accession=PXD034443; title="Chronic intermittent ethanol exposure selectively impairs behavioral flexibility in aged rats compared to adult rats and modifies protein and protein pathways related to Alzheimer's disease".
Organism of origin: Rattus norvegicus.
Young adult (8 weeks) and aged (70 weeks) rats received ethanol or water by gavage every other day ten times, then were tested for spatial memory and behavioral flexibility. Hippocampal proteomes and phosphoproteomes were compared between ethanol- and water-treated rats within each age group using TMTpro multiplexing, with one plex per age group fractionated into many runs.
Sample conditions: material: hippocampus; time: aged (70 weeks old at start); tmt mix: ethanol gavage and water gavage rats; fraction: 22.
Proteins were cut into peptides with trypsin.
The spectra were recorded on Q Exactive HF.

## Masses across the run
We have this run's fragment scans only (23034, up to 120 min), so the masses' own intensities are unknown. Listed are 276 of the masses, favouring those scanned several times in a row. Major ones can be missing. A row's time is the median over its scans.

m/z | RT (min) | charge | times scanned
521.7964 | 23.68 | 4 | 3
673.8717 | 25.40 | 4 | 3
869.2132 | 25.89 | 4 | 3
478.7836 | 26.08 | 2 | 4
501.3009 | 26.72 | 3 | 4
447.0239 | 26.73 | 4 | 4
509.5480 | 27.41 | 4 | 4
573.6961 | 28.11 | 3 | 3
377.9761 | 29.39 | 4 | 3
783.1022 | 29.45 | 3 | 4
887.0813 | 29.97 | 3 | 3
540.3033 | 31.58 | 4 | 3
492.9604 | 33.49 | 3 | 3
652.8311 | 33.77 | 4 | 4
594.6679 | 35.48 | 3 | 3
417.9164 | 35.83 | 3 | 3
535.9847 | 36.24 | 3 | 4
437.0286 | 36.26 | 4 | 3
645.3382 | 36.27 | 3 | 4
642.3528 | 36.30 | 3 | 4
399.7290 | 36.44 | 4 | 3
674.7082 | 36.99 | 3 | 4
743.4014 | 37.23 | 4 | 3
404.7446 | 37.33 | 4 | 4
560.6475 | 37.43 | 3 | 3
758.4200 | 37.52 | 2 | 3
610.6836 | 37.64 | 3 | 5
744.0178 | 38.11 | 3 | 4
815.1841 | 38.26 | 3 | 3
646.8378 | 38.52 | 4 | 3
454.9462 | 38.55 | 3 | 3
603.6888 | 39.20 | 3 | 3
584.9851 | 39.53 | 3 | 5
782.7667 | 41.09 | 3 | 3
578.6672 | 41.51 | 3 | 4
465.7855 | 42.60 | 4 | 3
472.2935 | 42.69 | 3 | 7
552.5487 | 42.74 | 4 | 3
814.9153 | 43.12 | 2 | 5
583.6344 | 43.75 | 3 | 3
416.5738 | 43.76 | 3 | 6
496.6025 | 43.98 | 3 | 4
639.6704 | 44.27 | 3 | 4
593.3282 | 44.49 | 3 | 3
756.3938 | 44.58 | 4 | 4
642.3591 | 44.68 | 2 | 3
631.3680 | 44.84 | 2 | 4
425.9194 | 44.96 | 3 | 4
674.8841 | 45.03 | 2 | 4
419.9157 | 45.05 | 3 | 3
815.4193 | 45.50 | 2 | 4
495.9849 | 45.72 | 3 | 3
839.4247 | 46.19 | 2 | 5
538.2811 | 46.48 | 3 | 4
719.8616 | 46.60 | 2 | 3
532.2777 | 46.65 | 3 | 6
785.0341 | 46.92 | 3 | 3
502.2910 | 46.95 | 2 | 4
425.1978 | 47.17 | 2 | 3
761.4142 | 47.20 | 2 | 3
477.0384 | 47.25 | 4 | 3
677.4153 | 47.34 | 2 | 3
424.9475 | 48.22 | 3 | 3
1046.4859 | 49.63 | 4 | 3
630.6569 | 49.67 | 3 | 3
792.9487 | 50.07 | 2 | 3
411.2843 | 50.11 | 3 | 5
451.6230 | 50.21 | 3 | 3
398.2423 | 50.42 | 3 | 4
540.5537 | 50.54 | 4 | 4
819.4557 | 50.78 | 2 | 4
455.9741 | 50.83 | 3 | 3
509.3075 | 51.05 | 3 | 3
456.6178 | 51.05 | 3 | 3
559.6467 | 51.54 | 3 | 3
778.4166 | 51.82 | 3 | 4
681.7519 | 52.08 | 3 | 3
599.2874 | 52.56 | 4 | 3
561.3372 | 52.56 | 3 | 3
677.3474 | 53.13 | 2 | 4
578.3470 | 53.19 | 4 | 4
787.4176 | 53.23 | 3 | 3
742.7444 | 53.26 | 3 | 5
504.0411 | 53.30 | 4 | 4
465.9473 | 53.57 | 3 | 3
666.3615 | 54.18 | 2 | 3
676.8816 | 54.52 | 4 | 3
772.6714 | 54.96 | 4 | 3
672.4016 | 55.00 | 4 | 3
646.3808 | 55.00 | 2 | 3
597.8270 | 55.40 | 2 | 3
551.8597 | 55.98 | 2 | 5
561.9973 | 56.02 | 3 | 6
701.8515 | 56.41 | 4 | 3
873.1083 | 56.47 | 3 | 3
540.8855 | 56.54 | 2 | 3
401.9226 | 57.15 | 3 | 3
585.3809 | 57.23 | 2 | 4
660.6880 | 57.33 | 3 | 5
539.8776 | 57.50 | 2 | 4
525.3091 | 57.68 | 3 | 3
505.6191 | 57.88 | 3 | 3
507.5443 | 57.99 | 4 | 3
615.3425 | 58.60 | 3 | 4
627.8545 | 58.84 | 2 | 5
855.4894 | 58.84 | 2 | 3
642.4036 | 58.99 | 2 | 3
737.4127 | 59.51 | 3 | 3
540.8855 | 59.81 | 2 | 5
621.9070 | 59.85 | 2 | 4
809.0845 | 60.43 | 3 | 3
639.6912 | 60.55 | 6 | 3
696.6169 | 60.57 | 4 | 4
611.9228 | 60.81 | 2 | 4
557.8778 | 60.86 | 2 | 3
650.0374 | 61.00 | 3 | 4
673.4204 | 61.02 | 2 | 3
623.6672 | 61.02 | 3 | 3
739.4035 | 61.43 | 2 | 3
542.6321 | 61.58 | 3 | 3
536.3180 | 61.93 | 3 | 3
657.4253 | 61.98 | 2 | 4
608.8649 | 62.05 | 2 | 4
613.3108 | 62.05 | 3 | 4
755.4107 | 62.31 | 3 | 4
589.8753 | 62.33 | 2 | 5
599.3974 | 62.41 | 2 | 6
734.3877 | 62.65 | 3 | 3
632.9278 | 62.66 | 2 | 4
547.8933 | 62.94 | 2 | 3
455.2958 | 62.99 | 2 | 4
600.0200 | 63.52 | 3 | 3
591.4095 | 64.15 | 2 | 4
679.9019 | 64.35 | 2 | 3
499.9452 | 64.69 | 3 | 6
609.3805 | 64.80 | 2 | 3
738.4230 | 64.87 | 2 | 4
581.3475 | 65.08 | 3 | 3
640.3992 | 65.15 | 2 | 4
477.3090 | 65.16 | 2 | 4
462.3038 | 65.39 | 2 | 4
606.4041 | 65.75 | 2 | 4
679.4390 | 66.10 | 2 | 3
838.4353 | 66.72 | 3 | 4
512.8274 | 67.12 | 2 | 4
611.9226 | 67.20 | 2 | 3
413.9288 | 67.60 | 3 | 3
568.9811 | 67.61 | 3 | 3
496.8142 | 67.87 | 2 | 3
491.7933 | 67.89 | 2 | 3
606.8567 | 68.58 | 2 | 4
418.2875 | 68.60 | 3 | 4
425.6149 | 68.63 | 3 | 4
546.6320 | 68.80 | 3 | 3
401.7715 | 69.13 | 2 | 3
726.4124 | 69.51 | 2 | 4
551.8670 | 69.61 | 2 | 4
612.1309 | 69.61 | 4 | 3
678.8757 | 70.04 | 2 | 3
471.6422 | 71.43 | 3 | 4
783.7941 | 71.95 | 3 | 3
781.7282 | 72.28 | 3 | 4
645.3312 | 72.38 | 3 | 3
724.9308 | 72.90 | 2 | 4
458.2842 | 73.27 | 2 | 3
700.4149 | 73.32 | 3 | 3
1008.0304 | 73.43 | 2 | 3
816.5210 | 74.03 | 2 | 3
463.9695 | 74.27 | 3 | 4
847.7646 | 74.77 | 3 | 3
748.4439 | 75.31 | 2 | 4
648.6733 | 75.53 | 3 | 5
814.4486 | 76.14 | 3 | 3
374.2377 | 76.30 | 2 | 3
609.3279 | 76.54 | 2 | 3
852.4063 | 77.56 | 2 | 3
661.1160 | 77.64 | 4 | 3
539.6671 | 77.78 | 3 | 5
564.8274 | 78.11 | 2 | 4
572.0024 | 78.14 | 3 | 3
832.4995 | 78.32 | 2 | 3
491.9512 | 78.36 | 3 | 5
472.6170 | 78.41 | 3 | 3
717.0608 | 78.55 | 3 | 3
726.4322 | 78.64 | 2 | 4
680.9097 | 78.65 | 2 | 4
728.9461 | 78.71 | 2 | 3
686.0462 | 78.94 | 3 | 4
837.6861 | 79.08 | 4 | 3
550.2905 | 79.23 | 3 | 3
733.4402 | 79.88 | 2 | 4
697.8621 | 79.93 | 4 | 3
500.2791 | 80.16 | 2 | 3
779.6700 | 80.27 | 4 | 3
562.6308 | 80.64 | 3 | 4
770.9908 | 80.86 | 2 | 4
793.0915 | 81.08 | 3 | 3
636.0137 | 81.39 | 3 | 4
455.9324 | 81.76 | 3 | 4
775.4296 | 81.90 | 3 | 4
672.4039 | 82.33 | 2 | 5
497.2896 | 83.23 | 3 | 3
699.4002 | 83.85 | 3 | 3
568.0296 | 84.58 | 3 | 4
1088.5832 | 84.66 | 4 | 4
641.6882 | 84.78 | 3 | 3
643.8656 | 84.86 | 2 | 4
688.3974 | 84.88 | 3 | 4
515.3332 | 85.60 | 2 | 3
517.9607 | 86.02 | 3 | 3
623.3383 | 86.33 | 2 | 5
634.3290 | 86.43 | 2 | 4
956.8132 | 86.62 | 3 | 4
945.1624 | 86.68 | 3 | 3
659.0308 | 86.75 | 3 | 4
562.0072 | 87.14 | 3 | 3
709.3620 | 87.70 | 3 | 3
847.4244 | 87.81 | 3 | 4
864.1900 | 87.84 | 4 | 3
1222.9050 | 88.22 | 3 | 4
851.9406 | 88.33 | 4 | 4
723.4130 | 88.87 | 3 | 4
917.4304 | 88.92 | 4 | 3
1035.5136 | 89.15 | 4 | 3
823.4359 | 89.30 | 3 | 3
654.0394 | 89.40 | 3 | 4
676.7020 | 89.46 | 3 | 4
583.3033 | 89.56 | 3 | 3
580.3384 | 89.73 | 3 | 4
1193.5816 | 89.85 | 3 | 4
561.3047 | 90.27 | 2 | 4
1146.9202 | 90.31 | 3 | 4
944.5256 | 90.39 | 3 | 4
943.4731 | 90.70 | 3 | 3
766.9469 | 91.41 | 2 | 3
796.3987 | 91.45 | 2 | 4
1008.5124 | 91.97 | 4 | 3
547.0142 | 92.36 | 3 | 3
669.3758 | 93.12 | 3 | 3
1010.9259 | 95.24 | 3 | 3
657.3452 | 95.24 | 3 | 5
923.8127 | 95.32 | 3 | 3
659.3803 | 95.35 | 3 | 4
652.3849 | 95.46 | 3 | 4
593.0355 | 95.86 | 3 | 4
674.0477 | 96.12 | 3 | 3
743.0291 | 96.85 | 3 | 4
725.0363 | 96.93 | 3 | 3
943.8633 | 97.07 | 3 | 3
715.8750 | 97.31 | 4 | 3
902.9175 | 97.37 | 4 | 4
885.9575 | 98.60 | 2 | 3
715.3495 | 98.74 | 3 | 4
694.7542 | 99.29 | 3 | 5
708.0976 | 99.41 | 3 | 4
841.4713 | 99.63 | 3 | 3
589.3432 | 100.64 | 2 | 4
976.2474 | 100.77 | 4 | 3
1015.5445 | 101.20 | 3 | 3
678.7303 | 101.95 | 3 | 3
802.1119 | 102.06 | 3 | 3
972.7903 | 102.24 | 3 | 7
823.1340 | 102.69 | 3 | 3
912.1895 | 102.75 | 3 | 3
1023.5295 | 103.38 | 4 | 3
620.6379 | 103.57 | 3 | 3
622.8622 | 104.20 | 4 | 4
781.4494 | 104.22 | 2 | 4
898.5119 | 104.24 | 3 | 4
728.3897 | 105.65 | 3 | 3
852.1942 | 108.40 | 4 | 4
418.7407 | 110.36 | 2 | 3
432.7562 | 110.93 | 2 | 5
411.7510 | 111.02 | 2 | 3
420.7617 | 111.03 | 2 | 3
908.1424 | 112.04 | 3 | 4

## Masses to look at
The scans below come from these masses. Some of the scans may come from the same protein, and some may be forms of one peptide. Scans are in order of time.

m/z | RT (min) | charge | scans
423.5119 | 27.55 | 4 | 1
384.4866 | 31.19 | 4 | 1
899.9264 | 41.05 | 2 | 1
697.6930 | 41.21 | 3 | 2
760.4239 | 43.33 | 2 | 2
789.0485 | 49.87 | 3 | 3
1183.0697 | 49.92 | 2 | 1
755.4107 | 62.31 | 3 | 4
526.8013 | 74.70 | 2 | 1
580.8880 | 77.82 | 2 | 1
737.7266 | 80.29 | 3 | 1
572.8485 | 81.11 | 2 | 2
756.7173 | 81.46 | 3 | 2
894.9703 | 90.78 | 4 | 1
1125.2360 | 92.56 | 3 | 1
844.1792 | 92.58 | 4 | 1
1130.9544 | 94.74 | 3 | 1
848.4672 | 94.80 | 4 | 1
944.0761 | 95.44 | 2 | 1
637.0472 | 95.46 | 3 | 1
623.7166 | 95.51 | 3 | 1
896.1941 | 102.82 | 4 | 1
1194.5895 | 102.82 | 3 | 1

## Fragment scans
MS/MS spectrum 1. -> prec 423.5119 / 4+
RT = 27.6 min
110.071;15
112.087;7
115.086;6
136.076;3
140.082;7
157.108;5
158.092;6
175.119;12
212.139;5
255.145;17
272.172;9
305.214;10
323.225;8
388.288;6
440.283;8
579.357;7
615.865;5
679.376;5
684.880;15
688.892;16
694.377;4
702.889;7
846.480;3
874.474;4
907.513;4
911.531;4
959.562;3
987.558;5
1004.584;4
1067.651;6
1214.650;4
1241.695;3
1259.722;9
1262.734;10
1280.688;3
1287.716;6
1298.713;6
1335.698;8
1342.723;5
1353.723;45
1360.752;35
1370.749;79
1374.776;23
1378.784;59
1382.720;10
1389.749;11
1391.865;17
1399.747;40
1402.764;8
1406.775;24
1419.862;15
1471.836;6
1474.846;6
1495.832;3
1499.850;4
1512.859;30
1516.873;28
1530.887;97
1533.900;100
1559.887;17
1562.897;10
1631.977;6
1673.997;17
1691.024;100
Labelled peaks: imm R-NH3 at 112.09; imm Y at 136.08; y1-H2O at 157.11; y1-NH3 at 158.09; y1 at 175.12; y2-NH3 at 255.15; y2 at 272.17; intact tag at 305.21; y7++ at 615.87; b3-NH3 at 694.38; a4 at 846.48; b4 at 874.47; a5 at 959.56; b5 at 987.56; y6 at 1067.65; a6 at 1391.87; b6 at 1419.86; precursor at 1691.02
Best hit: (tmtpro)-RYSYLK(tmtpro)PR
Estimated probability: 90%
Source protein: ATP synthase F(0) complex subunit e, mitochondrial (Atp5me, P29419)

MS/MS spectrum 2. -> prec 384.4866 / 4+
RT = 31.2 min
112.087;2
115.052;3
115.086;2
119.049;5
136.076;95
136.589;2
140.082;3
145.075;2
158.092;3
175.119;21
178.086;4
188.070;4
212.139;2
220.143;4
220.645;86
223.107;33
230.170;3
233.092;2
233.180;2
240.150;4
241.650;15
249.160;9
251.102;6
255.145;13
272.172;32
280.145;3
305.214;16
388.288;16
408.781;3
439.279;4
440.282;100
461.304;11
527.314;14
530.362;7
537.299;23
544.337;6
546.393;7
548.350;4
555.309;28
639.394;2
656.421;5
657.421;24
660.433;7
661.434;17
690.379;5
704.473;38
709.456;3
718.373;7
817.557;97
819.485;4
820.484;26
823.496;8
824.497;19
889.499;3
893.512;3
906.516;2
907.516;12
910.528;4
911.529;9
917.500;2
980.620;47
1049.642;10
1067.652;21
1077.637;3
Relative to scan 1, the neutral mass is about 156.10 Da lighter. Shared peaks include that scan's y1, y2 and y6. Moved by the same mass: that scan's b4 to 718.37 (b3 here).
Labelled peaks: imm R-NH3 at 112.09; imm Y at 136.08; y2++ at 136.59; y1-NH3 at 158.09; y1 at 175.12; int. SY-CO at 223.11; int. SY-H2O at 233.09; int. SY at 251.10; y2-NH3 at 255.15; y2 at 272.17; intact tag at 305.21; a1 at 440.28; a2 at 527.31; int. K(tmtpro)P at 530.36; b2-H2O at 537.30; int. LK(tmtpro) at 546.39; b2 at 555.31; a3 at 690.38; y3 at 704.47; int. YLK(tmtpro) at 709.46; b3 at 718.37; y4 at 817.56; y5 at 980.62; y6-H2O at 1049.64; y6 at 1067.65
Best hit: (tmtpro)-YSYLK(tmtpro)PR
Estimated probability: 99%
Source protein: ATP synthase F(0) complex subunit e, mitochondrial (Atp5me, P29419)

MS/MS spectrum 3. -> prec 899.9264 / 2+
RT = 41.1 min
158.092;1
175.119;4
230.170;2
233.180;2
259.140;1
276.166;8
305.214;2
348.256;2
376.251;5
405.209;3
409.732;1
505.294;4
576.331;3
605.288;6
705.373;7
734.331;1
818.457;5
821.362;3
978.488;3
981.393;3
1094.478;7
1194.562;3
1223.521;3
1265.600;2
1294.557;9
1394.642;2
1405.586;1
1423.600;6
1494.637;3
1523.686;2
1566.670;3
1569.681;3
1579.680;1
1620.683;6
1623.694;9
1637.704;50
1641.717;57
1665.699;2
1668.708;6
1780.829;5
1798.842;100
Labelled peaks: y1-NH3 at 158.09; y1 at 175.12; y2-NH3 at 259.14; y2 at 276.17; intact tag at 305.21; a1 at 348.26; b1 at 376.25; y3 at 405.21; b2 at 505.29; b3 at 576.33; y5 at 605.29; b4 at 705.37; y6 at 734.33; b5 at 818.46; y7 at 821.36; b6 at 978.49; y8 at 981.39; y9 at 1094.48; b8 at 1194.56; y10 at 1223.52; b9 at 1265.60; y11 at 1294.56; b10 at 1394.64; y12-H2O at 1405.59; y12 at 1423.60; b11 at 1523.69; precursor at 1798.84
Best hit: (tmtpro)-AEAELC(cam)SEAEETR
Estimated probability: 99%
Source protein: Myosin heavy chain 14 (Myh14, A0A8I6A9A3)

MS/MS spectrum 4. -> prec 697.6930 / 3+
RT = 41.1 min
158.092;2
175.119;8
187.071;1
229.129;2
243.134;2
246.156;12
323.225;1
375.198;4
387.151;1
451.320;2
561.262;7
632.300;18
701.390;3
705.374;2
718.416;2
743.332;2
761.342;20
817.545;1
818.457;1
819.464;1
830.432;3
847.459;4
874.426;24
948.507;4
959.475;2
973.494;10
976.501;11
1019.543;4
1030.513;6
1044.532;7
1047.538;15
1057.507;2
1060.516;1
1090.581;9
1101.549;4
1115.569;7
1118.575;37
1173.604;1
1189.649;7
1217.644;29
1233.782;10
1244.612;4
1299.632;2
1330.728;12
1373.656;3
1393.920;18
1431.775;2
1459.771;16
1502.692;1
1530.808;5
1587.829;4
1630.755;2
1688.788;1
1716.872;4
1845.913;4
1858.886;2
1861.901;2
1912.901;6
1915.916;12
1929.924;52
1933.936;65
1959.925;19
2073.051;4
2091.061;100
Labelled peaks: y1-NH3 at 158.09; y1 at 175.12; int. GE at 187.07; y2-NH3 at 229.13; int. LE at 243.13; y2 at 246.16; y3 at 375.20; int. QEE at 387.15; y5 at 561.26; y6 at 632.30; b3-NH3 at 701.39; b3 at 718.42; y7-H2O at 743.33; y7 at 761.34; a4 at 819.46; b4-NH3 at 830.43; b4 at 847.46; y8 at 874.43; a5 at 948.51; b5-NH3 at 959.48; y9 at 973.49; b5 at 976.50; a6 at 1019.54; b6-NH3 at 1030.51; y10 at 1044.53; b6 at 1047.54; a7 at 1090.58; b7-NH3 at 1101.55; y11 at 1115.57; b7 at 1118.58; a8 at 1189.65; b8 at 1217.64; y12 at 1244.61; b9 at 1330.73; y13 at 1373.66; a10 at 1431.78; b10 at 1459.77; y14 at 1502.69; b11 at 1530.81; b12 at 1587.83; y15 at 1630.76; b13 at 1716.87; b14 at 1845.91; precursor at 2091.06
Best hit: (tmtpro)-RQEEEAAVLEAGEEAR
Estimated probability: 99%
Source protein: Myosin heavy chain 14 (Myh14, A0A8I6A9A3)

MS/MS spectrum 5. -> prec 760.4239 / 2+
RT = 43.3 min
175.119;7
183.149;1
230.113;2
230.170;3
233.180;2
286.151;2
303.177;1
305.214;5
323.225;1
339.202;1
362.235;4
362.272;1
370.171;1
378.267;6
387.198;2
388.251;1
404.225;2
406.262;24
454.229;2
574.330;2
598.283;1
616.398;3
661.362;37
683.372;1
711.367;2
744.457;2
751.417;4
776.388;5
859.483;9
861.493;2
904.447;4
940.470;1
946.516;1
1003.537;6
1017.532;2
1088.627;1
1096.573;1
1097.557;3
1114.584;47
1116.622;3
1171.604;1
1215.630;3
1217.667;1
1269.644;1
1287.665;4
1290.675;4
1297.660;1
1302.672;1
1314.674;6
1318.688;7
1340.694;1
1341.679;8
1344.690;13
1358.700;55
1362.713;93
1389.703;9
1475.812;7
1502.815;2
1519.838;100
Labelled peaks: y1 at 175.12; y2-NH3 at 286.15; y2 at 303.18; intact tag at 305.21; int. PLQ at 339.20; a1 at 378.27; y3-NH3 at 387.20; y3 at 404.23; b1 at 406.26; int. PLQD at 454.23; y5 at 574.33; int. PLQDSG at 598.28; b3 at 616.40; y6 at 661.36; b4 at 744.46; precursor-H2O++ at 751.42; y7 at 776.39; b5 at 859.48; y8 at 904.45; b6 at 946.52; b7 at 1003.54; y9 at 1017.53; a8 at 1088.63; y10-H2O at 1096.57; y10-NH3 at 1097.56; y10 at 1114.58; b8 at 1116.62; b9 at 1217.67; precursor at 1519.84
Best hit: (tmtpro)-TPLQDSGITQR
Estimated probability: 99%
Source protein: tRNA N6-adenosine threonylcarbamoyltransferase (Osgep, Q9WVS2)

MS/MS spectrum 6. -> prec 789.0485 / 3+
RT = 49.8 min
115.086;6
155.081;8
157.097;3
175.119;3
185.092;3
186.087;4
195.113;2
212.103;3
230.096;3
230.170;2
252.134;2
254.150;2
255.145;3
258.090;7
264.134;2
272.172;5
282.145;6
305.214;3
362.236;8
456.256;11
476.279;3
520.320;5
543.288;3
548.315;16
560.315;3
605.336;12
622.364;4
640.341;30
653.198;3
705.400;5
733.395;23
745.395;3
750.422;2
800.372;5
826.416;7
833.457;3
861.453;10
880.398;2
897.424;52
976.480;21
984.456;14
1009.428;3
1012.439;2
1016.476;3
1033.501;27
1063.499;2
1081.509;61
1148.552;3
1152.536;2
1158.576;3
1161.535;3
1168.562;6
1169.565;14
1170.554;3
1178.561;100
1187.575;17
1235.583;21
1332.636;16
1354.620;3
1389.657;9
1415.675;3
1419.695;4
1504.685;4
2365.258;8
Labelled peaks: int. GP at 155.08; int. PS-CO at 157.10; y1 at 175.12; int. PS at 185.09; int. GQ at 186.09; int. PP at 195.11; int. GPG at 212.10; int. PC(cam)-CO at 230.10; int. PGP at 252.13; y2-NH3 at 255.15; int. PC(cam) at 258.09; int. PPS-H2O at 264.13; y2 at 272.17; int. PPS at 282.15; intact tag at 305.21; b1 at 362.24; y4 at 456.26; a2 at 520.32; y5 at 543.29; b2 at 548.32; b3 at 605.34; y6 at 640.34; a4 at 705.40; b4 at 733.40; y7 at 800.37; a5 at 833.46; b5 at 861.45; y8-NH3 at 880.40; y8 at 897.42; b6 at 976.48; y9 at 984.46; b7-NH3 at 1016.48; b7 at 1033.50; y10-H2O at 1063.50; y10 at 1081.51; y11-NH3 at 1161.54; b9-H2O at 1169.57; b9-NH3 at 1170.55; y11 at 1178.56; b9 at 1187.58; y12 at 1235.58; y13 at 1332.64; y14 at 1389.66; y15 at 1504.69
Best hit: (tmtpro)-GWGQQDGPGPPSPC(cam)PSPSPR
Estimated probability: 99%
Source protein: Capping protein regulator and myosin 1 linker 2 (Carmil2, A0A8I6AF10)

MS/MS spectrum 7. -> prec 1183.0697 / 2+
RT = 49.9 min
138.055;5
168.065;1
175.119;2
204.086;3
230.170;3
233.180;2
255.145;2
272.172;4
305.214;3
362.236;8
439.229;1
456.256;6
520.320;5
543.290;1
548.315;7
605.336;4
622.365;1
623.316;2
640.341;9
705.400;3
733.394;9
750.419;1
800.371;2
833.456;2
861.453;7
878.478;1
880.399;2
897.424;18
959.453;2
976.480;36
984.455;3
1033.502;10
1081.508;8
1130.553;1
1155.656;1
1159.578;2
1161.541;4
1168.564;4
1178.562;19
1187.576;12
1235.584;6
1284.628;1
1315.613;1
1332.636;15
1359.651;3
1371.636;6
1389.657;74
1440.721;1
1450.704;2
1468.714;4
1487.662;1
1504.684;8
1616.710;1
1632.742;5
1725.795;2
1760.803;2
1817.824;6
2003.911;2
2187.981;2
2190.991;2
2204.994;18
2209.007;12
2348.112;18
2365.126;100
Same neutral mass as scan 6, at another charge and at about the same time. Recurring here: scan 6's y8, y9, y10, y11, y12, y13, y14 and y15.
Labelled peaks: y1 at 175.12; y2-NH3 at 255.15; y2 at 272.17; intact tag at 305.21; b1 at 362.24; y4-NH3 at 439.23; y4 at 456.26; a2 at 520.32; y5 at 543.29; b2 at 548.32; b3 at 605.34; y6-NH3 at 623.32; y6 at 640.34; a4 at 705.40; b4 at 733.39; y7 at 800.37; a5 at 833.46; b5 at 861.45; y8-NH3 at 880.40; y8 at 897.42; b6-NH3 at 959.45; b6 at 976.48; y9 at 984.46; b7 at 1033.50; y10 at 1081.51; b8 at 1130.55; a9 at 1159.58; y11-NH3 at 1161.54; y11 at 1178.56; b9 at 1187.58; y12 at 1235.58; b10 at 1284.63; y13-NH3 at 1315.61; y13 at 1332.64; y14-H2O at 1371.64; y14 at 1389.66; a12 at 1440.72; b12-H2O at 1450.70; b12 at 1468.71; y15-NH3 at 1487.66; y15 at 1504.68; y16 at 1632.74; b14 at 1725.80; y17 at 1760.80; y18 at 1817.82; y19 at 2003.91; precursor at 2365.13
Best hit: (tmtpro)-GWGQQDGPGPPSPC(cam)PSPSPR
Estimated probability: 99%
Source protein: Capping protein regulator and myosin 1 linker 2 (Carmil2, A0A8I6AF10)

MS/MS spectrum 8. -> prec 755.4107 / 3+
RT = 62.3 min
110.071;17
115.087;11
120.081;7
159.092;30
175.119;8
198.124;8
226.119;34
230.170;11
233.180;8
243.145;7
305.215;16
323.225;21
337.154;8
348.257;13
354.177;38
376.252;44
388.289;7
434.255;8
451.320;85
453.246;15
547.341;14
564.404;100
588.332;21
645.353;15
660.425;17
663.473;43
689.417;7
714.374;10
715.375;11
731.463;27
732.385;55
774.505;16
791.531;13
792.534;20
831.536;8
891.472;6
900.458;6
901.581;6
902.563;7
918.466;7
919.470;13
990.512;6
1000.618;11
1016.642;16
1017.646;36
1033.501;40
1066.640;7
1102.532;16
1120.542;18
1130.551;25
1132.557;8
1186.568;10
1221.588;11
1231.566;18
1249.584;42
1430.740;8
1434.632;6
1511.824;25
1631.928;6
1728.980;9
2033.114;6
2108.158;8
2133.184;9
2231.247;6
Labelled peaks: imm W at 159.09; int. PQ-CO at 198.12; int. PQ at 226.12; intact tag at 305.22; a1 at 348.26; int. PQQ at 354.18; b1 at 376.25; y1 at 451.32; int. PQQV at 453.25; y2 at 564.40; b3 at 588.33; b4 at 645.35; y3 at 663.47; b5-H2O at 714.37; b5 at 732.39; y4-NH3 at 774.51; y4 at 791.53; b6-H2O at 900.46; y5-NH3 at 902.56; b6 at 918.47; y6 at 1016.64; b9-NH3 at 1231.57
Best hit: (tmtpro)-APDGSWNSEPQQVIK(tmtpro)
Estimated probability: 99%
Source protein: Rho guanine nucleotide exchange factor 10 (Arhgef10, A6IWD5)

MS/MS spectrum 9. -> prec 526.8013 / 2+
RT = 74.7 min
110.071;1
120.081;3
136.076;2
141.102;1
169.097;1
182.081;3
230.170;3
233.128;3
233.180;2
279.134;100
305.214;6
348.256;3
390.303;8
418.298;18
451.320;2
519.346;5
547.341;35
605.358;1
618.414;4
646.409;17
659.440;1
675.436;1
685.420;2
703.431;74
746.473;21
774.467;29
Labelled peaks: imm Y at 136.08; int. AP-CO at 141.10; int. AP at 169.10; y1 at 182.08; y2 at 279.13; intact tag at 305.21; a1 at 390.30; b1 at 418.30; a2 at 519.35; b2 at 547.34; a3 at 618.41; b3 at 646.41; a4 at 675.44; b4-H2O at 685.42; b4 at 703.43; a5 at 746.47; b5 at 774.47
Best hit: (tmtpro)-LEVGAPY
Estimated probability: 99%
Source protein: Protocadherin 1 (Pcdh1, A0A8I5XVV3)

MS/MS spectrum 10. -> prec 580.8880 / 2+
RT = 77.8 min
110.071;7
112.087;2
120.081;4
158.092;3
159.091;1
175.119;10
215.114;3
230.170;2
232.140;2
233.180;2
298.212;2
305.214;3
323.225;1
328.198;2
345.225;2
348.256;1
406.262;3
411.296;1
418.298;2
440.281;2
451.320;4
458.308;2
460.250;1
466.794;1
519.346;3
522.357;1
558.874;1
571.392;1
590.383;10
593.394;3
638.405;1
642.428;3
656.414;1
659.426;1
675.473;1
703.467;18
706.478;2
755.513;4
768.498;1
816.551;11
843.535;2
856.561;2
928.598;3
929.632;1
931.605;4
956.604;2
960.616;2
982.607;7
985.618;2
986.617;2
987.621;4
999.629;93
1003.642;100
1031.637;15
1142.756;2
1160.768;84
Labelled peaks: imm R-NH3 at 112.09; y1-NH3 at 158.09; y1 at 175.12; y2-NH3 at 215.11; y2 at 232.14; intact tag at 305.21; y3-NH3 at 328.20; y3 at 345.23; b1 at 406.26; y4 at 458.31; b2 at 519.35; y5 at 571.39; b3 at 590.38; y6 at 642.43; a4 at 675.47; b4 at 703.47; y7 at 755.51; b5 at 816.55; b6 at 929.63; precursor at 1160.77
Best hit: (tmtpro)-TIALLIGR
Estimated probability: 99%
Source protein: HECT and RLD domain containing E3 ubiquitin protein ligase family member 1 (Herc1, A0A0G2JTT6)

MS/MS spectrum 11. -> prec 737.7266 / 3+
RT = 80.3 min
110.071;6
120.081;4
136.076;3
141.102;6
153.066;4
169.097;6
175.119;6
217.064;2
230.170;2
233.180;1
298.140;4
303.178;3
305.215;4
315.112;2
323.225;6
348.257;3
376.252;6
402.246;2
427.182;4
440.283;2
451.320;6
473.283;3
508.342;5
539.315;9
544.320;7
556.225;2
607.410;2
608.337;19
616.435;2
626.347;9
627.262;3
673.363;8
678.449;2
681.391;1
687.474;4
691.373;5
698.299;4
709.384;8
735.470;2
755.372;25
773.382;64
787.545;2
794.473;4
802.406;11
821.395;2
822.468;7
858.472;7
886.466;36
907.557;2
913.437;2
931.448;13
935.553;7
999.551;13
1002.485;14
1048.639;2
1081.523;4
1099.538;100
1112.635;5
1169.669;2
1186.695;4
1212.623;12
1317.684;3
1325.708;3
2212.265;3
Labelled peaks: imm Y at 136.08; int. PA-CO at 141.10; int. PA at 169.10; y1 at 175.12; int. PAE at 298.14; y3 at 303.18; intact tag at 305.22; a1 at 348.26; b1 at 376.25; y4 at 402.25; int. PAEE at 427.18; y5 at 473.28; b2 at 539.32; y6 at 544.32; int. PAEEE at 556.23; b3-H2O at 608.34; b3 at 626.35; int. PAEEEA at 627.26; y7 at 673.36; b4-CH4SO at 709.38; b4-H2O at 755.37; b4 at 773.38; y8 at 802.41; b5-CH4SO at 822.47; a5 at 858.47; b5 at 886.47; y9-H2O at 913.44; y9 at 931.45; b6-CH4SO at 935.55; b6 at 999.55; y10 at 1002.49; b7-CH4SO at 1048.64; y11-H2O at 1081.52; y11 at 1099.54; b7 at 1112.64; y12 at 1212.62; y13 at 1325.71
Best hit: (tmtpro)-AYSM(ox)ILLPAEEEAAVGAR
Estimated probability: 99%
Source protein: Capping protein regulator and myosin 1 linker 2 (Carmil2, A0A8I6AF10)

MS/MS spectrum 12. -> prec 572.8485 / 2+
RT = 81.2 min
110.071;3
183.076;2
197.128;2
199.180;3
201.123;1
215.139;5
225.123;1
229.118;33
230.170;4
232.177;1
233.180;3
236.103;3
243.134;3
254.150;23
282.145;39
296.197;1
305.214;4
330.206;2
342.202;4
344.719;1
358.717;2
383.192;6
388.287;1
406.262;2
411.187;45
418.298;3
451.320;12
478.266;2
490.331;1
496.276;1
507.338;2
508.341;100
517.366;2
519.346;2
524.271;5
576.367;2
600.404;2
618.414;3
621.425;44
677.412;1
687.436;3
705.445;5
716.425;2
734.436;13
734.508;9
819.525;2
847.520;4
Labelled peaks: a2 at 215.14; b2-H2O at 225.12; b2 at 243.13; b3-H2O at 282.15; intact tag at 305.21; y1 at 451.32; b5-H2O at 478.27; b5 at 496.28
Best hit: (ac)-SLGPVTPK(tmtpro)
Estimated probability: 40%
Source protein: RCG62056, isoform CRA_b (rCG_62056, A6H9V0), if the peptide is right

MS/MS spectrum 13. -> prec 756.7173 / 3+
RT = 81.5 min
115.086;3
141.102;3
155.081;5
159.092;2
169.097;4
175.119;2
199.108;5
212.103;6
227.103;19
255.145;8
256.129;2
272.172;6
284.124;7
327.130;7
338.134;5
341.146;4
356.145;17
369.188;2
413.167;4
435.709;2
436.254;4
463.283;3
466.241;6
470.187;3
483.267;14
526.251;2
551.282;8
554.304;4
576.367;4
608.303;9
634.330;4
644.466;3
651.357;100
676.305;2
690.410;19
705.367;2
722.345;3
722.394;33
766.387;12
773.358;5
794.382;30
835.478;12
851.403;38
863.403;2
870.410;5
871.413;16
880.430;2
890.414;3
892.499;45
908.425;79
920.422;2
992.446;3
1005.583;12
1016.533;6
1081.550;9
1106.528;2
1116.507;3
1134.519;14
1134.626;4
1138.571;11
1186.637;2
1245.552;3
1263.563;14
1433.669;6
Labelled peaks: int. AP-CO at 141.10; int. GP at 155.08; imm W at 159.09; int. AP at 169.10; y1 at 175.12; int. PE-CO at 199.11; int. PN at 212.10; int. PE at 227.10; y2-NH3 at 255.15; y2 at 272.17; int. GPE at 284.12; int. PEE-H2O at 338.13; int. GGPE at 341.15; int. PEE at 356.15; y3-NH3 at 369.19; int. GPEE at 413.17; b1 at 436.25; y4-NH3 at 466.24; y4 at 483.27; int. PEELG at 526.25; b2 at 551.28; y5 at 554.30; b3 at 608.30; y6-NH3 at 634.33; y6 at 651.36; y7-NH3 at 705.37; y7 at 722.39; a4 at 766.39; b4 at 794.38; y8 at 835.48; b5 at 851.40; a6 at 880.43; b6-H2O at 890.41; y9 at 892.50; b6 at 908.43; y10 at 1005.58; a8 at 1106.53; b8-H2O at 1116.51; b8 at 1134.52; y11 at 1134.63; b9-H2O at 1245.55; b9 at 1263.56; b11 at 1433.67
Best hit: (tmtpro)-MDGWGGPEELGLAPAPNPR
Estimated probability: 99%
Source protein: Shisa family member 7 (Shisa7, D3ZPJ0)
Likely interfering peptide: (tmtpro)-ASLNPNDLGPLPPGWEER, charge 3, m/z 756.06; its peaks: b2 at 463.28; b3 at 576.37; y5 at 676.31; b4 at 690.41; y6 at 773.36; y7 at 870.41; b7 at 1016.53; b9 at 1186.64

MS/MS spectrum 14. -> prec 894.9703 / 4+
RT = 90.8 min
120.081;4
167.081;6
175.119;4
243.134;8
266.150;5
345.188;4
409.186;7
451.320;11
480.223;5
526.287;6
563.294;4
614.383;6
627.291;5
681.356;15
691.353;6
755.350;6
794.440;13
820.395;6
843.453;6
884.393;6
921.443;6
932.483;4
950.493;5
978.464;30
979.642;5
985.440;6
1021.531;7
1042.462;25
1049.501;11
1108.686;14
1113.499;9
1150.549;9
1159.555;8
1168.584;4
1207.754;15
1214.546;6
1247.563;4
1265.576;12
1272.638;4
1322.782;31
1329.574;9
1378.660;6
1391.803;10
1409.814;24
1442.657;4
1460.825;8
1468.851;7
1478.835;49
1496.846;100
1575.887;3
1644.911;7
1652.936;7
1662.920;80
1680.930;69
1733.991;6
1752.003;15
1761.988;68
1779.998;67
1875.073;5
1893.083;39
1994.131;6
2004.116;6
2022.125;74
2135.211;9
Labelled peaks: imm F at 120.08; y1 at 175.12; int. EI at 243.13; y3-CH4SO at 345.19; y3 at 409.19; y4 at 480.22; int. PSVLE at 526.29; y5-CH4SO at 563.29; y5 at 627.29; y6-CH4SO at 691.35; y6 at 755.35; y7-CH4SO at 820.40; y7 at 884.39; y8-CH4SO at 921.44; y9-CH4SO at 978.46; b3 at 979.64; y8 at 985.44; y9 at 1042.46; y10-CH4SO at 1049.50; b4 at 1108.69; y10 at 1113.50; y11-CH4SO at 1150.55; b5 at 1207.75; y11 at 1214.55; y12-CH4SO at 1265.58; b6 at 1322.78; y12 at 1329.57; y13-CH4SO at 1378.66; b7-H2O at 1391.80; b7 at 1409.81; y13 at 1442.66; a8 at 1468.85; b8-H2O at 1478.84; b8 at 1496.85; b9-H2O at 1575.89; a10 at 1652.94; b10-H2O at 1662.92; b10 at 1680.93; a11 at 1752.00; b11-H2O at 1761.99; b11 at 1780.00; b12-H2O at 1875.07; b12 at 1893.08; a13 at 1994.13; b13-H2O at 2004.12; b13 at 2022.13; b14 at 2135.21
Best hit: (tmtpro)-K(tmtpro)EIEVDSSPSVLEILDTAGTEQFASM(ox)R
Estimated probability: 99%
Source protein: Ras-related protein Rap-2b (Rap2b, P61227)

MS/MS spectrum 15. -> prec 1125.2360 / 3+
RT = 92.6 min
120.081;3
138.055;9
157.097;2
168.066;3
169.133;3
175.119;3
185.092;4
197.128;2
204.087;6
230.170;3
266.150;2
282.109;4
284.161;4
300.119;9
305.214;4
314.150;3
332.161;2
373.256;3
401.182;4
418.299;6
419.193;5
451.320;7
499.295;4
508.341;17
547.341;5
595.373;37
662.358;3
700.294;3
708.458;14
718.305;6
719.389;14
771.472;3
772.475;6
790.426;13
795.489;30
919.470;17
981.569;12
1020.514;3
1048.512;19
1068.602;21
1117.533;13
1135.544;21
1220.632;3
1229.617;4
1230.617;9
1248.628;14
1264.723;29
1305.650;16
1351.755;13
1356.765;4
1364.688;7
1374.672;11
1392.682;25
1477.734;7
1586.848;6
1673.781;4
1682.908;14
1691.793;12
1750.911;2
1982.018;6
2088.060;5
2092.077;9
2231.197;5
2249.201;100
Labelled peaks: imm F at 120.08; int. SP-CO at 157.10; int. PV-CO at 169.13; int. SP at 185.09; int. PV at 197.13; int. SPV-H2O at 266.15; int. PSD-H2O at 282.11; int. SPV at 284.16; int. PSD at 300.12; intact tag at 305.21; int. PSF-H2O at 314.15; int. PSF at 332.16; b1 at 418.30; int. PSFS at 419.19; y1 at 451.32; y2 at 508.34; b2 at 547.34; y3 at 595.37; y4 at 708.46; b4 at 719.39; b5 at 790.43; y5 at 795.49; b6 at 919.47; y6 at 981.57; b7 at 1048.51; y7 at 1068.60; b8-H2O at 1117.53; b8 at 1135.54; a9 at 1220.63; b9-H2O at 1230.62; b9 at 1248.63; y9 at 1264.72; b10 at 1305.65; y10 at 1351.76; a11 at 1364.69; b11-H2O at 1374.67; b11 at 1392.68; b14-H2O at 1673.78; y13 at 1682.91; b14 at 1691.79; y16 at 1982.02
Best hit: (tmtpro)-LEGDAEESLGSPSDPSFSPVSWSISGK(tmtpro)
Estimated probability: 99%
Source protein: HECT and RLD domain containing E3 ubiquitin protein ligase family member 1 (Herc1, A0A0G2JTT6)
Likely interfering peptide: (tmtpro)-GHYTEGAELVDAVLDVVR, charge 2, m/z 1124.10; its peaks: y1 at 175.12; y3 at 373.26; b2 at 499.30; b3 at 662.36; y7 at 771.47; b7 at 1020.51

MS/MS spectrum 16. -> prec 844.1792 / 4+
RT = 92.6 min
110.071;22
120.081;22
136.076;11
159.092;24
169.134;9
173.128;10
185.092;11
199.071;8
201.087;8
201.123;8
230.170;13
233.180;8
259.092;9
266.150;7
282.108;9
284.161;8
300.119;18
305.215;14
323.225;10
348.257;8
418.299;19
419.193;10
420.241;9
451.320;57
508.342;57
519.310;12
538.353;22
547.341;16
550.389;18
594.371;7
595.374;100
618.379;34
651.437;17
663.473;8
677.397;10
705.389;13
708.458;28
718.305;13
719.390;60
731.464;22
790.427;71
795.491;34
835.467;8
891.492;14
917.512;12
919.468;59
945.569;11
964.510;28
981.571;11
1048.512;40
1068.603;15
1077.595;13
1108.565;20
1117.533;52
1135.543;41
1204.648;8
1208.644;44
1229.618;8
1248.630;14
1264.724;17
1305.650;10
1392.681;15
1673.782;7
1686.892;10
The same neutral mass as scan 15, in a different charge state and at about the same time. Shared peaks include that scan's y1, y2, y3, y4, y5, y6, y7 and y9.
Labelled peaks: imm F at 120.08; imm W at 159.09; int. SL-CO at 173.13; int. SP at 185.09; int. AE at 201.09; int. SL at 201.12; int. EE at 259.09; int. SPV-H2O at 266.15; int. PSD-H2O at 282.11; int. SPV at 284.16; int. PSD at 300.12; intact tag at 305.22; b1 at 418.30; int. PSFS at 419.19; y1 at 451.32; y2 at 508.34; b2 at 547.34; y3 at 595.37; y4 at 708.46; b4 at 719.39; b5 at 790.43; y5 at 795.49; b6 at 919.47; y6 at 981.57; b7 at 1048.51; y7 at 1068.60; b8-H2O at 1117.53; b8 at 1135.54; b9 at 1248.63; y9 at 1264.72; b10 at 1305.65; b11 at 1392.68; b14-H2O at 1673.78
Best hit: (tmtpro)-LEGDAEESLGSPSDPSFSPVSWSISGK(tmtpro)
Estimated probability: 99%
Source protein: HECT and RLD domain containing E3 ubiquitin protein ligase family member 1 (Herc1, A0A0G2JTT6)

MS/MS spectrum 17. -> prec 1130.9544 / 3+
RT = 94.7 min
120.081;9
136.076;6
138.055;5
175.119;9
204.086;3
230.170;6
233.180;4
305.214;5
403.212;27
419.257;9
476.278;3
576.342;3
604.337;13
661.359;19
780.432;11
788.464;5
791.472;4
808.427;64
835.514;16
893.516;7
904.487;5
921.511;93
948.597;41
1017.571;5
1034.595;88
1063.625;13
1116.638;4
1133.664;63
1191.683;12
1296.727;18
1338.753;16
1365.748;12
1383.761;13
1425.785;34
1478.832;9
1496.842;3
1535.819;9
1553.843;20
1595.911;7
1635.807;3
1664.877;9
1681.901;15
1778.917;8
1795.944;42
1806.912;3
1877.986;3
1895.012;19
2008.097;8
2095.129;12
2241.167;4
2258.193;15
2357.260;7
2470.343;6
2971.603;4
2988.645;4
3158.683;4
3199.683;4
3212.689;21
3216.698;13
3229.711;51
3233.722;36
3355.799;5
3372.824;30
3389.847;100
Labelled peaks: imm F at 120.08; imm Y at 136.08; y1 at 175.12; intact tag at 305.21; y3 at 403.21; b1 at 419.26; b2 at 476.28; a3 at 576.34; b3 at 604.34; b4 at 661.36; a5 at 780.43; b5 at 808.43; y4 at 835.51; a6 at 893.52; b6-NH3 at 904.49; b6 at 921.51; y5 at 948.60; b7-NH3 at 1017.57; b7 at 1034.60; y6 at 1063.63; b8-NH3 at 1116.64; b8 at 1133.66; y7 at 1191.68; b9 at 1296.73; y8 at 1338.75; y20++ at 1365.75; b10 at 1383.76; y9 at 1425.79; b11-H2O at 1478.83; b11 at 1496.84; y10-H2O at 1535.82; y10 at 1553.84; b12 at 1595.91; y11-NH3 at 1664.88; y11 at 1681.90; y12-NH3 at 1778.92; y12 at 1795.94; y13-NH3 at 1877.99; y13 at 1895.01; y14 at 2008.10; y15 at 2095.13; y16-NH3 at 2241.17; y16 at 2258.19; y17 at 2357.26; y18 at 2470.34; b21-NH3 at 2971.60; b21 at 2988.65; b23-NH3 at 3199.68
Best hit: (tmtpro)-NGQGFILVYSLVNQQSFQDIK(tmtpro)PMR
Estimated probability: 99%
Source protein: Ras-related protein Rap-2b (Rap2b, P61227)

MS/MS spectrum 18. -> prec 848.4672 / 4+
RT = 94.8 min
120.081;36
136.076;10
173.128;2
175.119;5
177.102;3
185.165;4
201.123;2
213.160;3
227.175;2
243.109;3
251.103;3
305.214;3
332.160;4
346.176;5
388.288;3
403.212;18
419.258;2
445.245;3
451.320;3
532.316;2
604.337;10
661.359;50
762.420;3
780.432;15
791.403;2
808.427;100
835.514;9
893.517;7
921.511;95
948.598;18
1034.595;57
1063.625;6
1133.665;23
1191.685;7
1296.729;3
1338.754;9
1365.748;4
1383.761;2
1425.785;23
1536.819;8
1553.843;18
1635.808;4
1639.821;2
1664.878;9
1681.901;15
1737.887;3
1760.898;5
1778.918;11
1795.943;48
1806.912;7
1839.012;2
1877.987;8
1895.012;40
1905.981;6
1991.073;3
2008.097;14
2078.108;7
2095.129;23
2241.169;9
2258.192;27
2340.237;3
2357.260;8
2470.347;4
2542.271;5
The same neutral mass as scan 17, at another charge and at about the same time. Shared peaks include that scan's y12, y13, y14, y15, y16, y17, y18 and y20++.
Labelled peaks: imm F at 120.08; imm Y at 136.08; int. SL-CO at 173.13; y1 at 175.12; int. LV-CO at 185.17; int. SL at 201.12; int. LV at 213.16; int. IL at 227.18; int. NQ at 243.11; int. YS at 251.10; intact tag at 305.21; y3 at 403.21; b1 at 419.26; y6++ at 532.32; b3 at 604.34; b4 at 661.36; a5 at 780.43; b5-NH3 at 791.40; b5 at 808.43; y4 at 835.51; a6 at 893.52; b6 at 921.51; y5 at 948.60; b7 at 1034.60; y6 at 1063.63; b8 at 1133.67; y7 at 1191.69; b9 at 1296.73; y8 at 1338.75; y20++ at 1365.75; b10 at 1383.76; y9 at 1425.79; y10-NH3 at 1536.82; y10 at 1553.84; y11-NH3 at 1664.88; y11 at 1681.90; y12-NH3 at 1778.92; y12 at 1795.94; y13-NH3 at 1877.99; y13 at 1895.01; y14-NH3 at 1991.07; y14 at 2008.10; y15-NH3 at 2078.11; y15 at 2095.13; y16-NH3 at 2241.17; y16 at 2258.19; y17-NH3 at 2340.24; y17 at 2357.26; y18 at 2470.35
Best hit: (tmtpro)-NGQGFILVYSLVNQQSFQDIK(tmtpro)PMR
Estimated probability: 99%
Source protein: Ras-related protein Rap-2b (Rap2b, P61227)

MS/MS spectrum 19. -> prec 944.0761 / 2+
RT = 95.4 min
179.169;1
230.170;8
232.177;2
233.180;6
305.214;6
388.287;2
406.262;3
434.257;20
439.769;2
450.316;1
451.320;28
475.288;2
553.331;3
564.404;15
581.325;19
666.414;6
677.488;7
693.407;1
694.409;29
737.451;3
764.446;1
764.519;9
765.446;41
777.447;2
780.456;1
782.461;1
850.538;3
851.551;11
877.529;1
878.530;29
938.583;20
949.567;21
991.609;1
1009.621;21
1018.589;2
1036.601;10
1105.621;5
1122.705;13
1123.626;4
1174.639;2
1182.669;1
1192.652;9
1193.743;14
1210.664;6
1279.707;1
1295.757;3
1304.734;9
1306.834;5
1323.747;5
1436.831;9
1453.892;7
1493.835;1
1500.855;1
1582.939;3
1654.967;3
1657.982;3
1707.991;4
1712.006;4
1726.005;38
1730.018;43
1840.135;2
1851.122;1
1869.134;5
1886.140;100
Labelled peaks: intact tag at 305.21; a1 at 406.26; b1 at 434.26; y1 at 451.32; a2 at 553.33; y2 at 564.40; b2 at 581.33; a3 at 666.41; y3 at 677.49; b3 at 694.41; a4 at 737.45; y4 at 764.52; b4 at 765.45; a5 at 850.54; y5 at 851.55; b5 at 878.53; y6 at 938.58; b6 at 949.57; y7-H2O at 991.61; y7 at 1009.62; b7-H2O at 1018.59; b7 at 1036.60; b8-H2O at 1105.62; y8 at 1122.71; b8 at 1123.63; a9 at 1182.67; b9-H2O at 1192.65; y9 at 1193.74; b9 at 1210.66; a10 at 1295.76; y10 at 1306.83; b10 at 1323.75; b11 at 1436.83; y11 at 1453.89
Best hit: (tmtpro)-EFLALASSSLLK(tmtpro)
Estimated probability: 99%
Source protein: Nck-associated protein 1 (Nckap1, P55161)

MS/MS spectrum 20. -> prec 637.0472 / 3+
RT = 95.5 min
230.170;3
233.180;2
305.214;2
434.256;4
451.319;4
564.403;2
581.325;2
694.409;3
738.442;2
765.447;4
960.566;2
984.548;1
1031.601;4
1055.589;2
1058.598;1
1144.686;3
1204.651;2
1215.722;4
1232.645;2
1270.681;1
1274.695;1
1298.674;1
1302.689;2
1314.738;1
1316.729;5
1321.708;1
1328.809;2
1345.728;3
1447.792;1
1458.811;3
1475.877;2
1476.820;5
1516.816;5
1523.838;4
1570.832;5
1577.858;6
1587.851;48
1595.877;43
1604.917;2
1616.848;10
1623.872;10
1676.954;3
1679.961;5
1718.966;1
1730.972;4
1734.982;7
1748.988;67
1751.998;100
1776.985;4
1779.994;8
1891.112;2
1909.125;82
Labelled peaks: none
Best hit: unknown

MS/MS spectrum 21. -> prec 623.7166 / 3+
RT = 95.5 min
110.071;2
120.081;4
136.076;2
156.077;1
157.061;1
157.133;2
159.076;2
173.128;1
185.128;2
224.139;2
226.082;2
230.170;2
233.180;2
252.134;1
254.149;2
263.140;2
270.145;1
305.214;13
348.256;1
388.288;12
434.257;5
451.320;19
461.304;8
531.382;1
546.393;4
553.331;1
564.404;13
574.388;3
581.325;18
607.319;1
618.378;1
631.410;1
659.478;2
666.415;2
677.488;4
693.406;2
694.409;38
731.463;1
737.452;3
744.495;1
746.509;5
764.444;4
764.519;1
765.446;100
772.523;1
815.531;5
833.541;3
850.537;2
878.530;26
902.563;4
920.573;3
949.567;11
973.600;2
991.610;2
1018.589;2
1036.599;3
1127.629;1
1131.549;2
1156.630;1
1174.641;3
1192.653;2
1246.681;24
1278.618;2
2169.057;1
Compared with scan 19, the neutral mass is about 18.01 Da lighter. The peaks in common include scan 19's b4, b5, b6, b7, y1, y2, y3 and y4. Shifted by that mass: that scan's b9 to 1192.65, y5 to 833.54, y6 to 920.57, y7 to 991.61.
Labelled peaks: imm F at 120.08; int. SS(-h2o) at 157.06; int. LA-CO at 157.13; int. AS at 159.08; int. LA at 185.13; int. S(-h2o)SL-H2O at 252.13; int. S(-h2o)SL at 270.15; intact tag at 305.21; b1 at 434.26; y1 at 451.32; y2-H2O at 546.39; a2 at 553.33; y2 at 564.40; b2 at 581.33; y3-H2O at 659.48; a3 at 666.42; y3 at 677.49; b3 at 694.41; a4 at 737.45; y4-H2O at 746.51; y4 at 764.52; b4 at 765.45; y5-H2O at 815.53; y5 at 833.54; a5 at 850.54; b5 at 878.53; y6-H2O at 902.56; y6 at 920.57; b6 at 949.57; y7-H2O at 973.60; y7 at 991.61; b7-H2O at 1018.59; b7 at 1036.60; b9-H2O at 1174.64; b9 at 1192.65
Best hit: (tmtpro)-EFLALASS(-h2o)SLLK(tmtpro)
Estimated probability: 65%
Other possibilities: (tmtpro)-EFLALASSS(-h2o)LLK(tmtpro) 25%
Source protein: Nck-associated protein 1 (Nckap1, P55161)

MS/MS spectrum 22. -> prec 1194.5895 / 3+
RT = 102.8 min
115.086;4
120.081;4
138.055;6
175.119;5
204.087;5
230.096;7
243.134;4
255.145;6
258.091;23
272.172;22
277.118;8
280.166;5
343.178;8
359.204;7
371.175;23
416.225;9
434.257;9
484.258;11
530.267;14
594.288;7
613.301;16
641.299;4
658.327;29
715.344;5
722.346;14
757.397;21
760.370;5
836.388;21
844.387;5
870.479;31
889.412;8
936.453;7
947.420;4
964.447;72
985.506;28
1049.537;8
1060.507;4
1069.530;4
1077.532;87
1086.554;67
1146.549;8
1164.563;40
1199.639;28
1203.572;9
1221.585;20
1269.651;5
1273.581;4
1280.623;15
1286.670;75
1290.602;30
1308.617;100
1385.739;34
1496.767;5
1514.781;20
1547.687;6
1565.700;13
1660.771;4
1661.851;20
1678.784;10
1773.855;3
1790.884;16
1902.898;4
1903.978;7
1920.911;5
Labelled peaks: imm F at 120.08; y1 at 175.12; int. PC(cam)-CO at 230.10; int. LE at 243.13; y2-NH3 at 255.15; int. PC(cam) at 258.09; y2 at 272.17; int. EF at 277.12; y3 at 359.20; int. PC(cam)I at 371.18; y4 at 416.23; b1 at 434.26; int. PC(cam)IL at 484.26; y5 at 530.27; b2 at 594.29; int. PC(cam)ILE at 613.30; y6-NH3 at 641.30; y6 at 658.33; b3 at 722.35; y7 at 757.40; int. PC(cam)ILEF at 760.37; b4 at 836.39; y8 at 870.48; a5 at 936.45; b5-NH3 at 947.42; b5 at 964.45; y9 at 985.51; a6 at 1049.54; b6-NH3 at 1060.51; y10-NH3 at 1069.53; b6 at 1077.53; y10 at 1086.55; b7-H2O at 1146.55; b7 at 1164.56; y11 at 1199.64; b8-H2O at 1203.57; b8 at 1221.59; y12-NH3 at 1269.65; a9 at 1280.62; y12 at 1286.67; b9-H2O at 1290.60; b9 at 1308.62; y13 at 1385.74; y14-H2O at 1496.77; y14 at 1514.78; b11-H2O at 1547.69; b11 at 1565.70; b12-H2O at 1660.77; y15 at 1661.85; b12 at 1678.78; b13-H2O at 1773.86; y16 at 1790.88; b14-H2O at 1902.90; y17 at 1903.98; b14 at 1920.91
Best hit: (tmtpro)-EC(cam)QNQISGSPC(cam)ILEFEVSITDLVQNGSPR
Estimated probability: 99%
Source protein: Protocadherin 1 (Pcdh1, A0A8I5XVV3)

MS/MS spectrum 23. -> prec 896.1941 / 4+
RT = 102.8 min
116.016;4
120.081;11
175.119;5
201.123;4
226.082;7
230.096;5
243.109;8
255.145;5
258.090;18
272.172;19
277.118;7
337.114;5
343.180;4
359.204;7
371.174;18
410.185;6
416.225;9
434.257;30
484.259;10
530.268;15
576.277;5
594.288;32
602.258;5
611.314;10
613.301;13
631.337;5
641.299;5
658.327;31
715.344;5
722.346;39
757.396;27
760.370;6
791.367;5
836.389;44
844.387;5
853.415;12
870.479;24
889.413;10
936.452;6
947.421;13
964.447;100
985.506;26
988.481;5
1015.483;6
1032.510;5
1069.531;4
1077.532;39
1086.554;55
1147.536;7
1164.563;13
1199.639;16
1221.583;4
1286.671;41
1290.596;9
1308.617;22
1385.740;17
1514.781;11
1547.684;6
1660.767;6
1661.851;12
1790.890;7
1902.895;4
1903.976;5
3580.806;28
Same neutral mass as scan 22, in a different charge state and at about the same time. Shared peaks include scan 22's y10, y11, y12, y13, y14, y15, y16 and y17.
Labelled peaks: imm F at 120.08; y1 at 175.12; int. IS at 201.12; int. PC(cam)-CO at 230.10; int. QN at 243.11; y2-NH3 at 255.15; int. PC(cam) at 258.09; y2 at 272.17; int. EF at 277.12; y3 at 359.20; int. PC(cam)I at 371.17; y4 at 416.23; b1 at 434.26; int. PC(cam)IL at 484.26; y5 at 530.27; b2-H2O at 576.28; b2 at 594.29; int. PC(cam)ILE at 613.30; y6-NH3 at 641.30; y6 at 658.33; b3 at 722.35; y7 at 757.40; int. PC(cam)ILEF at 760.37; b4 at 836.39; y8 at 870.48; a5 at 936.45; b5-NH3 at 947.42; b5 at 964.45; y9 at 985.51; y10-NH3 at 1069.53; b6 at 1077.53; y10 at 1086.55; b7-NH3 at 1147.54; b7 at 1164.56; y11 at 1199.64; b8 at 1221.58; y12 at 1286.67; b9-H2O at 1290.60; b9 at 1308.62; y13 at 1385.74; y14 at 1514.78; b11-H2O at 1547.68; b12-H2O at 1660.77; y15 at 1661.85; y16 at 1790.89; b14-H2O at 1902.90; y17 at 1903.98
Best hit: (tmtpro)-EC(cam)QNQISGSPC(cam)ILEFEVSITDLVQNGSPR
Estimated probability: 99%
Source protein: Protocadherin 1 (Pcdh1, A0A8I5XVV3)

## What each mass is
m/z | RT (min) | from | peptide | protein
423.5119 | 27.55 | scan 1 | (tmtpro)-RYSYLK(tmtpro)PR | Atp5me
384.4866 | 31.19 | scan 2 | (tmtpro)-YSYLK(tmtpro)PR | Atp5me
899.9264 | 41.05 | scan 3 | (tmtpro)-AEAELC(cam)SEAEETR | Myh14
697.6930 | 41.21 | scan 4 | (tmtpro)-RQEEEAAVLEAGEEAR | Myh14
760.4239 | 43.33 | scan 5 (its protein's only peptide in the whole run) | (tmtpro)-TPLQDSGITQR | Osgep (rests on one peptide)
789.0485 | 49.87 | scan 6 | (tmtpro)-GWGQQDGPGPPSPC(cam)PSPSPR | Carmil2
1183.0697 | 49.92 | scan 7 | (tmtpro)-GWGQQDGPGPPSPC(cam)PSPSPR | Carmil2
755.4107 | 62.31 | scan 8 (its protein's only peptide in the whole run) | (tmtpro)-APDGSWNSEPQQVIK(tmtpro) | Arhgef10 (rests on one peptide)
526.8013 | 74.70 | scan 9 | (tmtpro)-LEVGAPY | Pcdh1
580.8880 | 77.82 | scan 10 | (tmtpro)-TIALLIGR | Herc1
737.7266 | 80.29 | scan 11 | (tmtpro)-AYSM(ox)ILLPAEEEAAVGAR | Carmil2
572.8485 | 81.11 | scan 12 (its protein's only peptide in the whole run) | (ac)-SLGPVTPK(tmtpro) (only a guess) | RCG62056, isoform CRA_b (A6H9V0), if the peptide is right (rests on one peptide)
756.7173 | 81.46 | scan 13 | (tmtpro)-MDGWGGPEELGLAPAPNPR | Shisa7
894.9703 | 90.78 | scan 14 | (tmtpro)-K(tmtpro)EIEVDSSPSVLEILDTAGTEQFASM(ox)R | Rap2b
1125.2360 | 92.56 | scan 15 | (tmtpro)-LEGDAEESLGSPSDPSFSPVSWSISGK(tmtpro) | Herc1
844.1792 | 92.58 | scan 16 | (tmtpro)-LEGDAEESLGSPSDPSFSPVSWSISGK(tmtpro) | Herc1
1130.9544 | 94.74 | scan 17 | (tmtpro)-NGQGFILVYSLVNQQSFQDIK(tmtpro)PMR | Rap2b
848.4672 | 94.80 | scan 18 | (tmtpro)-NGQGFILVYSLVNQQSFQDIK(tmtpro)PMR | Rap2b
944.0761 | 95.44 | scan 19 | (tmtpro)-EFLALASSSLLK(tmtpro) | Nckap1
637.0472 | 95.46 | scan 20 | no label | -
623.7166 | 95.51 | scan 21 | (tmtpro)-EFLALASS(-h2o)SLLK(tmtpro) (site uncertain) | Nckap1
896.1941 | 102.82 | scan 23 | (tmtpro)-EC(cam)QNQISGSPC(cam)ILEFEVSITDLVQNGSPR | Pcdh1
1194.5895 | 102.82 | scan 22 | (tmtpro)-EC(cam)QNQISGSPC(cam)ILEFEVSITDLVQNGSPR | Pcdh1

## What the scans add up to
- Scans 1 and 2: 2 peptides of ATP synthase F(0) complex subunit e, mitochondrial (Atp5me, P29419). These scans cover residues 29-36 of its 71 residues.
- Scans 3 and 4: 2 peptides of Myosin heavy chain 14 (Myh14, A0A8I6A9A3). These scans cover residues 960-972 and 1441-1456 of its 2041 residues.
- Scans 6, 7 and 11: 2 peptides of Capping protein regulator and myosin 1 linker 2 (Carmil2, A0A8I6AF10). These scans cover residues 1134-1151 and 1264-1283 of its 1395 residues.
- Scans 9, 22 and 23: 2 peptides of Protocadherin 1 (Pcdh1, A0A8I5XVV3). These scans cover residues 85-91 and 115-143 of its 1231 residues.
- Scans 10, 15 and 16: 2 peptides of HECT and RLD domain containing E3 ubiquitin protein ligase family member 1 (Herc1, A0A0G2JTT6). These scans cover residues 1144-1151 and 3481-3507 of its 4869 residues.
- Scans 14, 17 and 18: 2 peptides of Ras-related protein Rap-2b (Rap2b, P61227). These scans cover residues 42-68 and 74-97 of its 183 residues.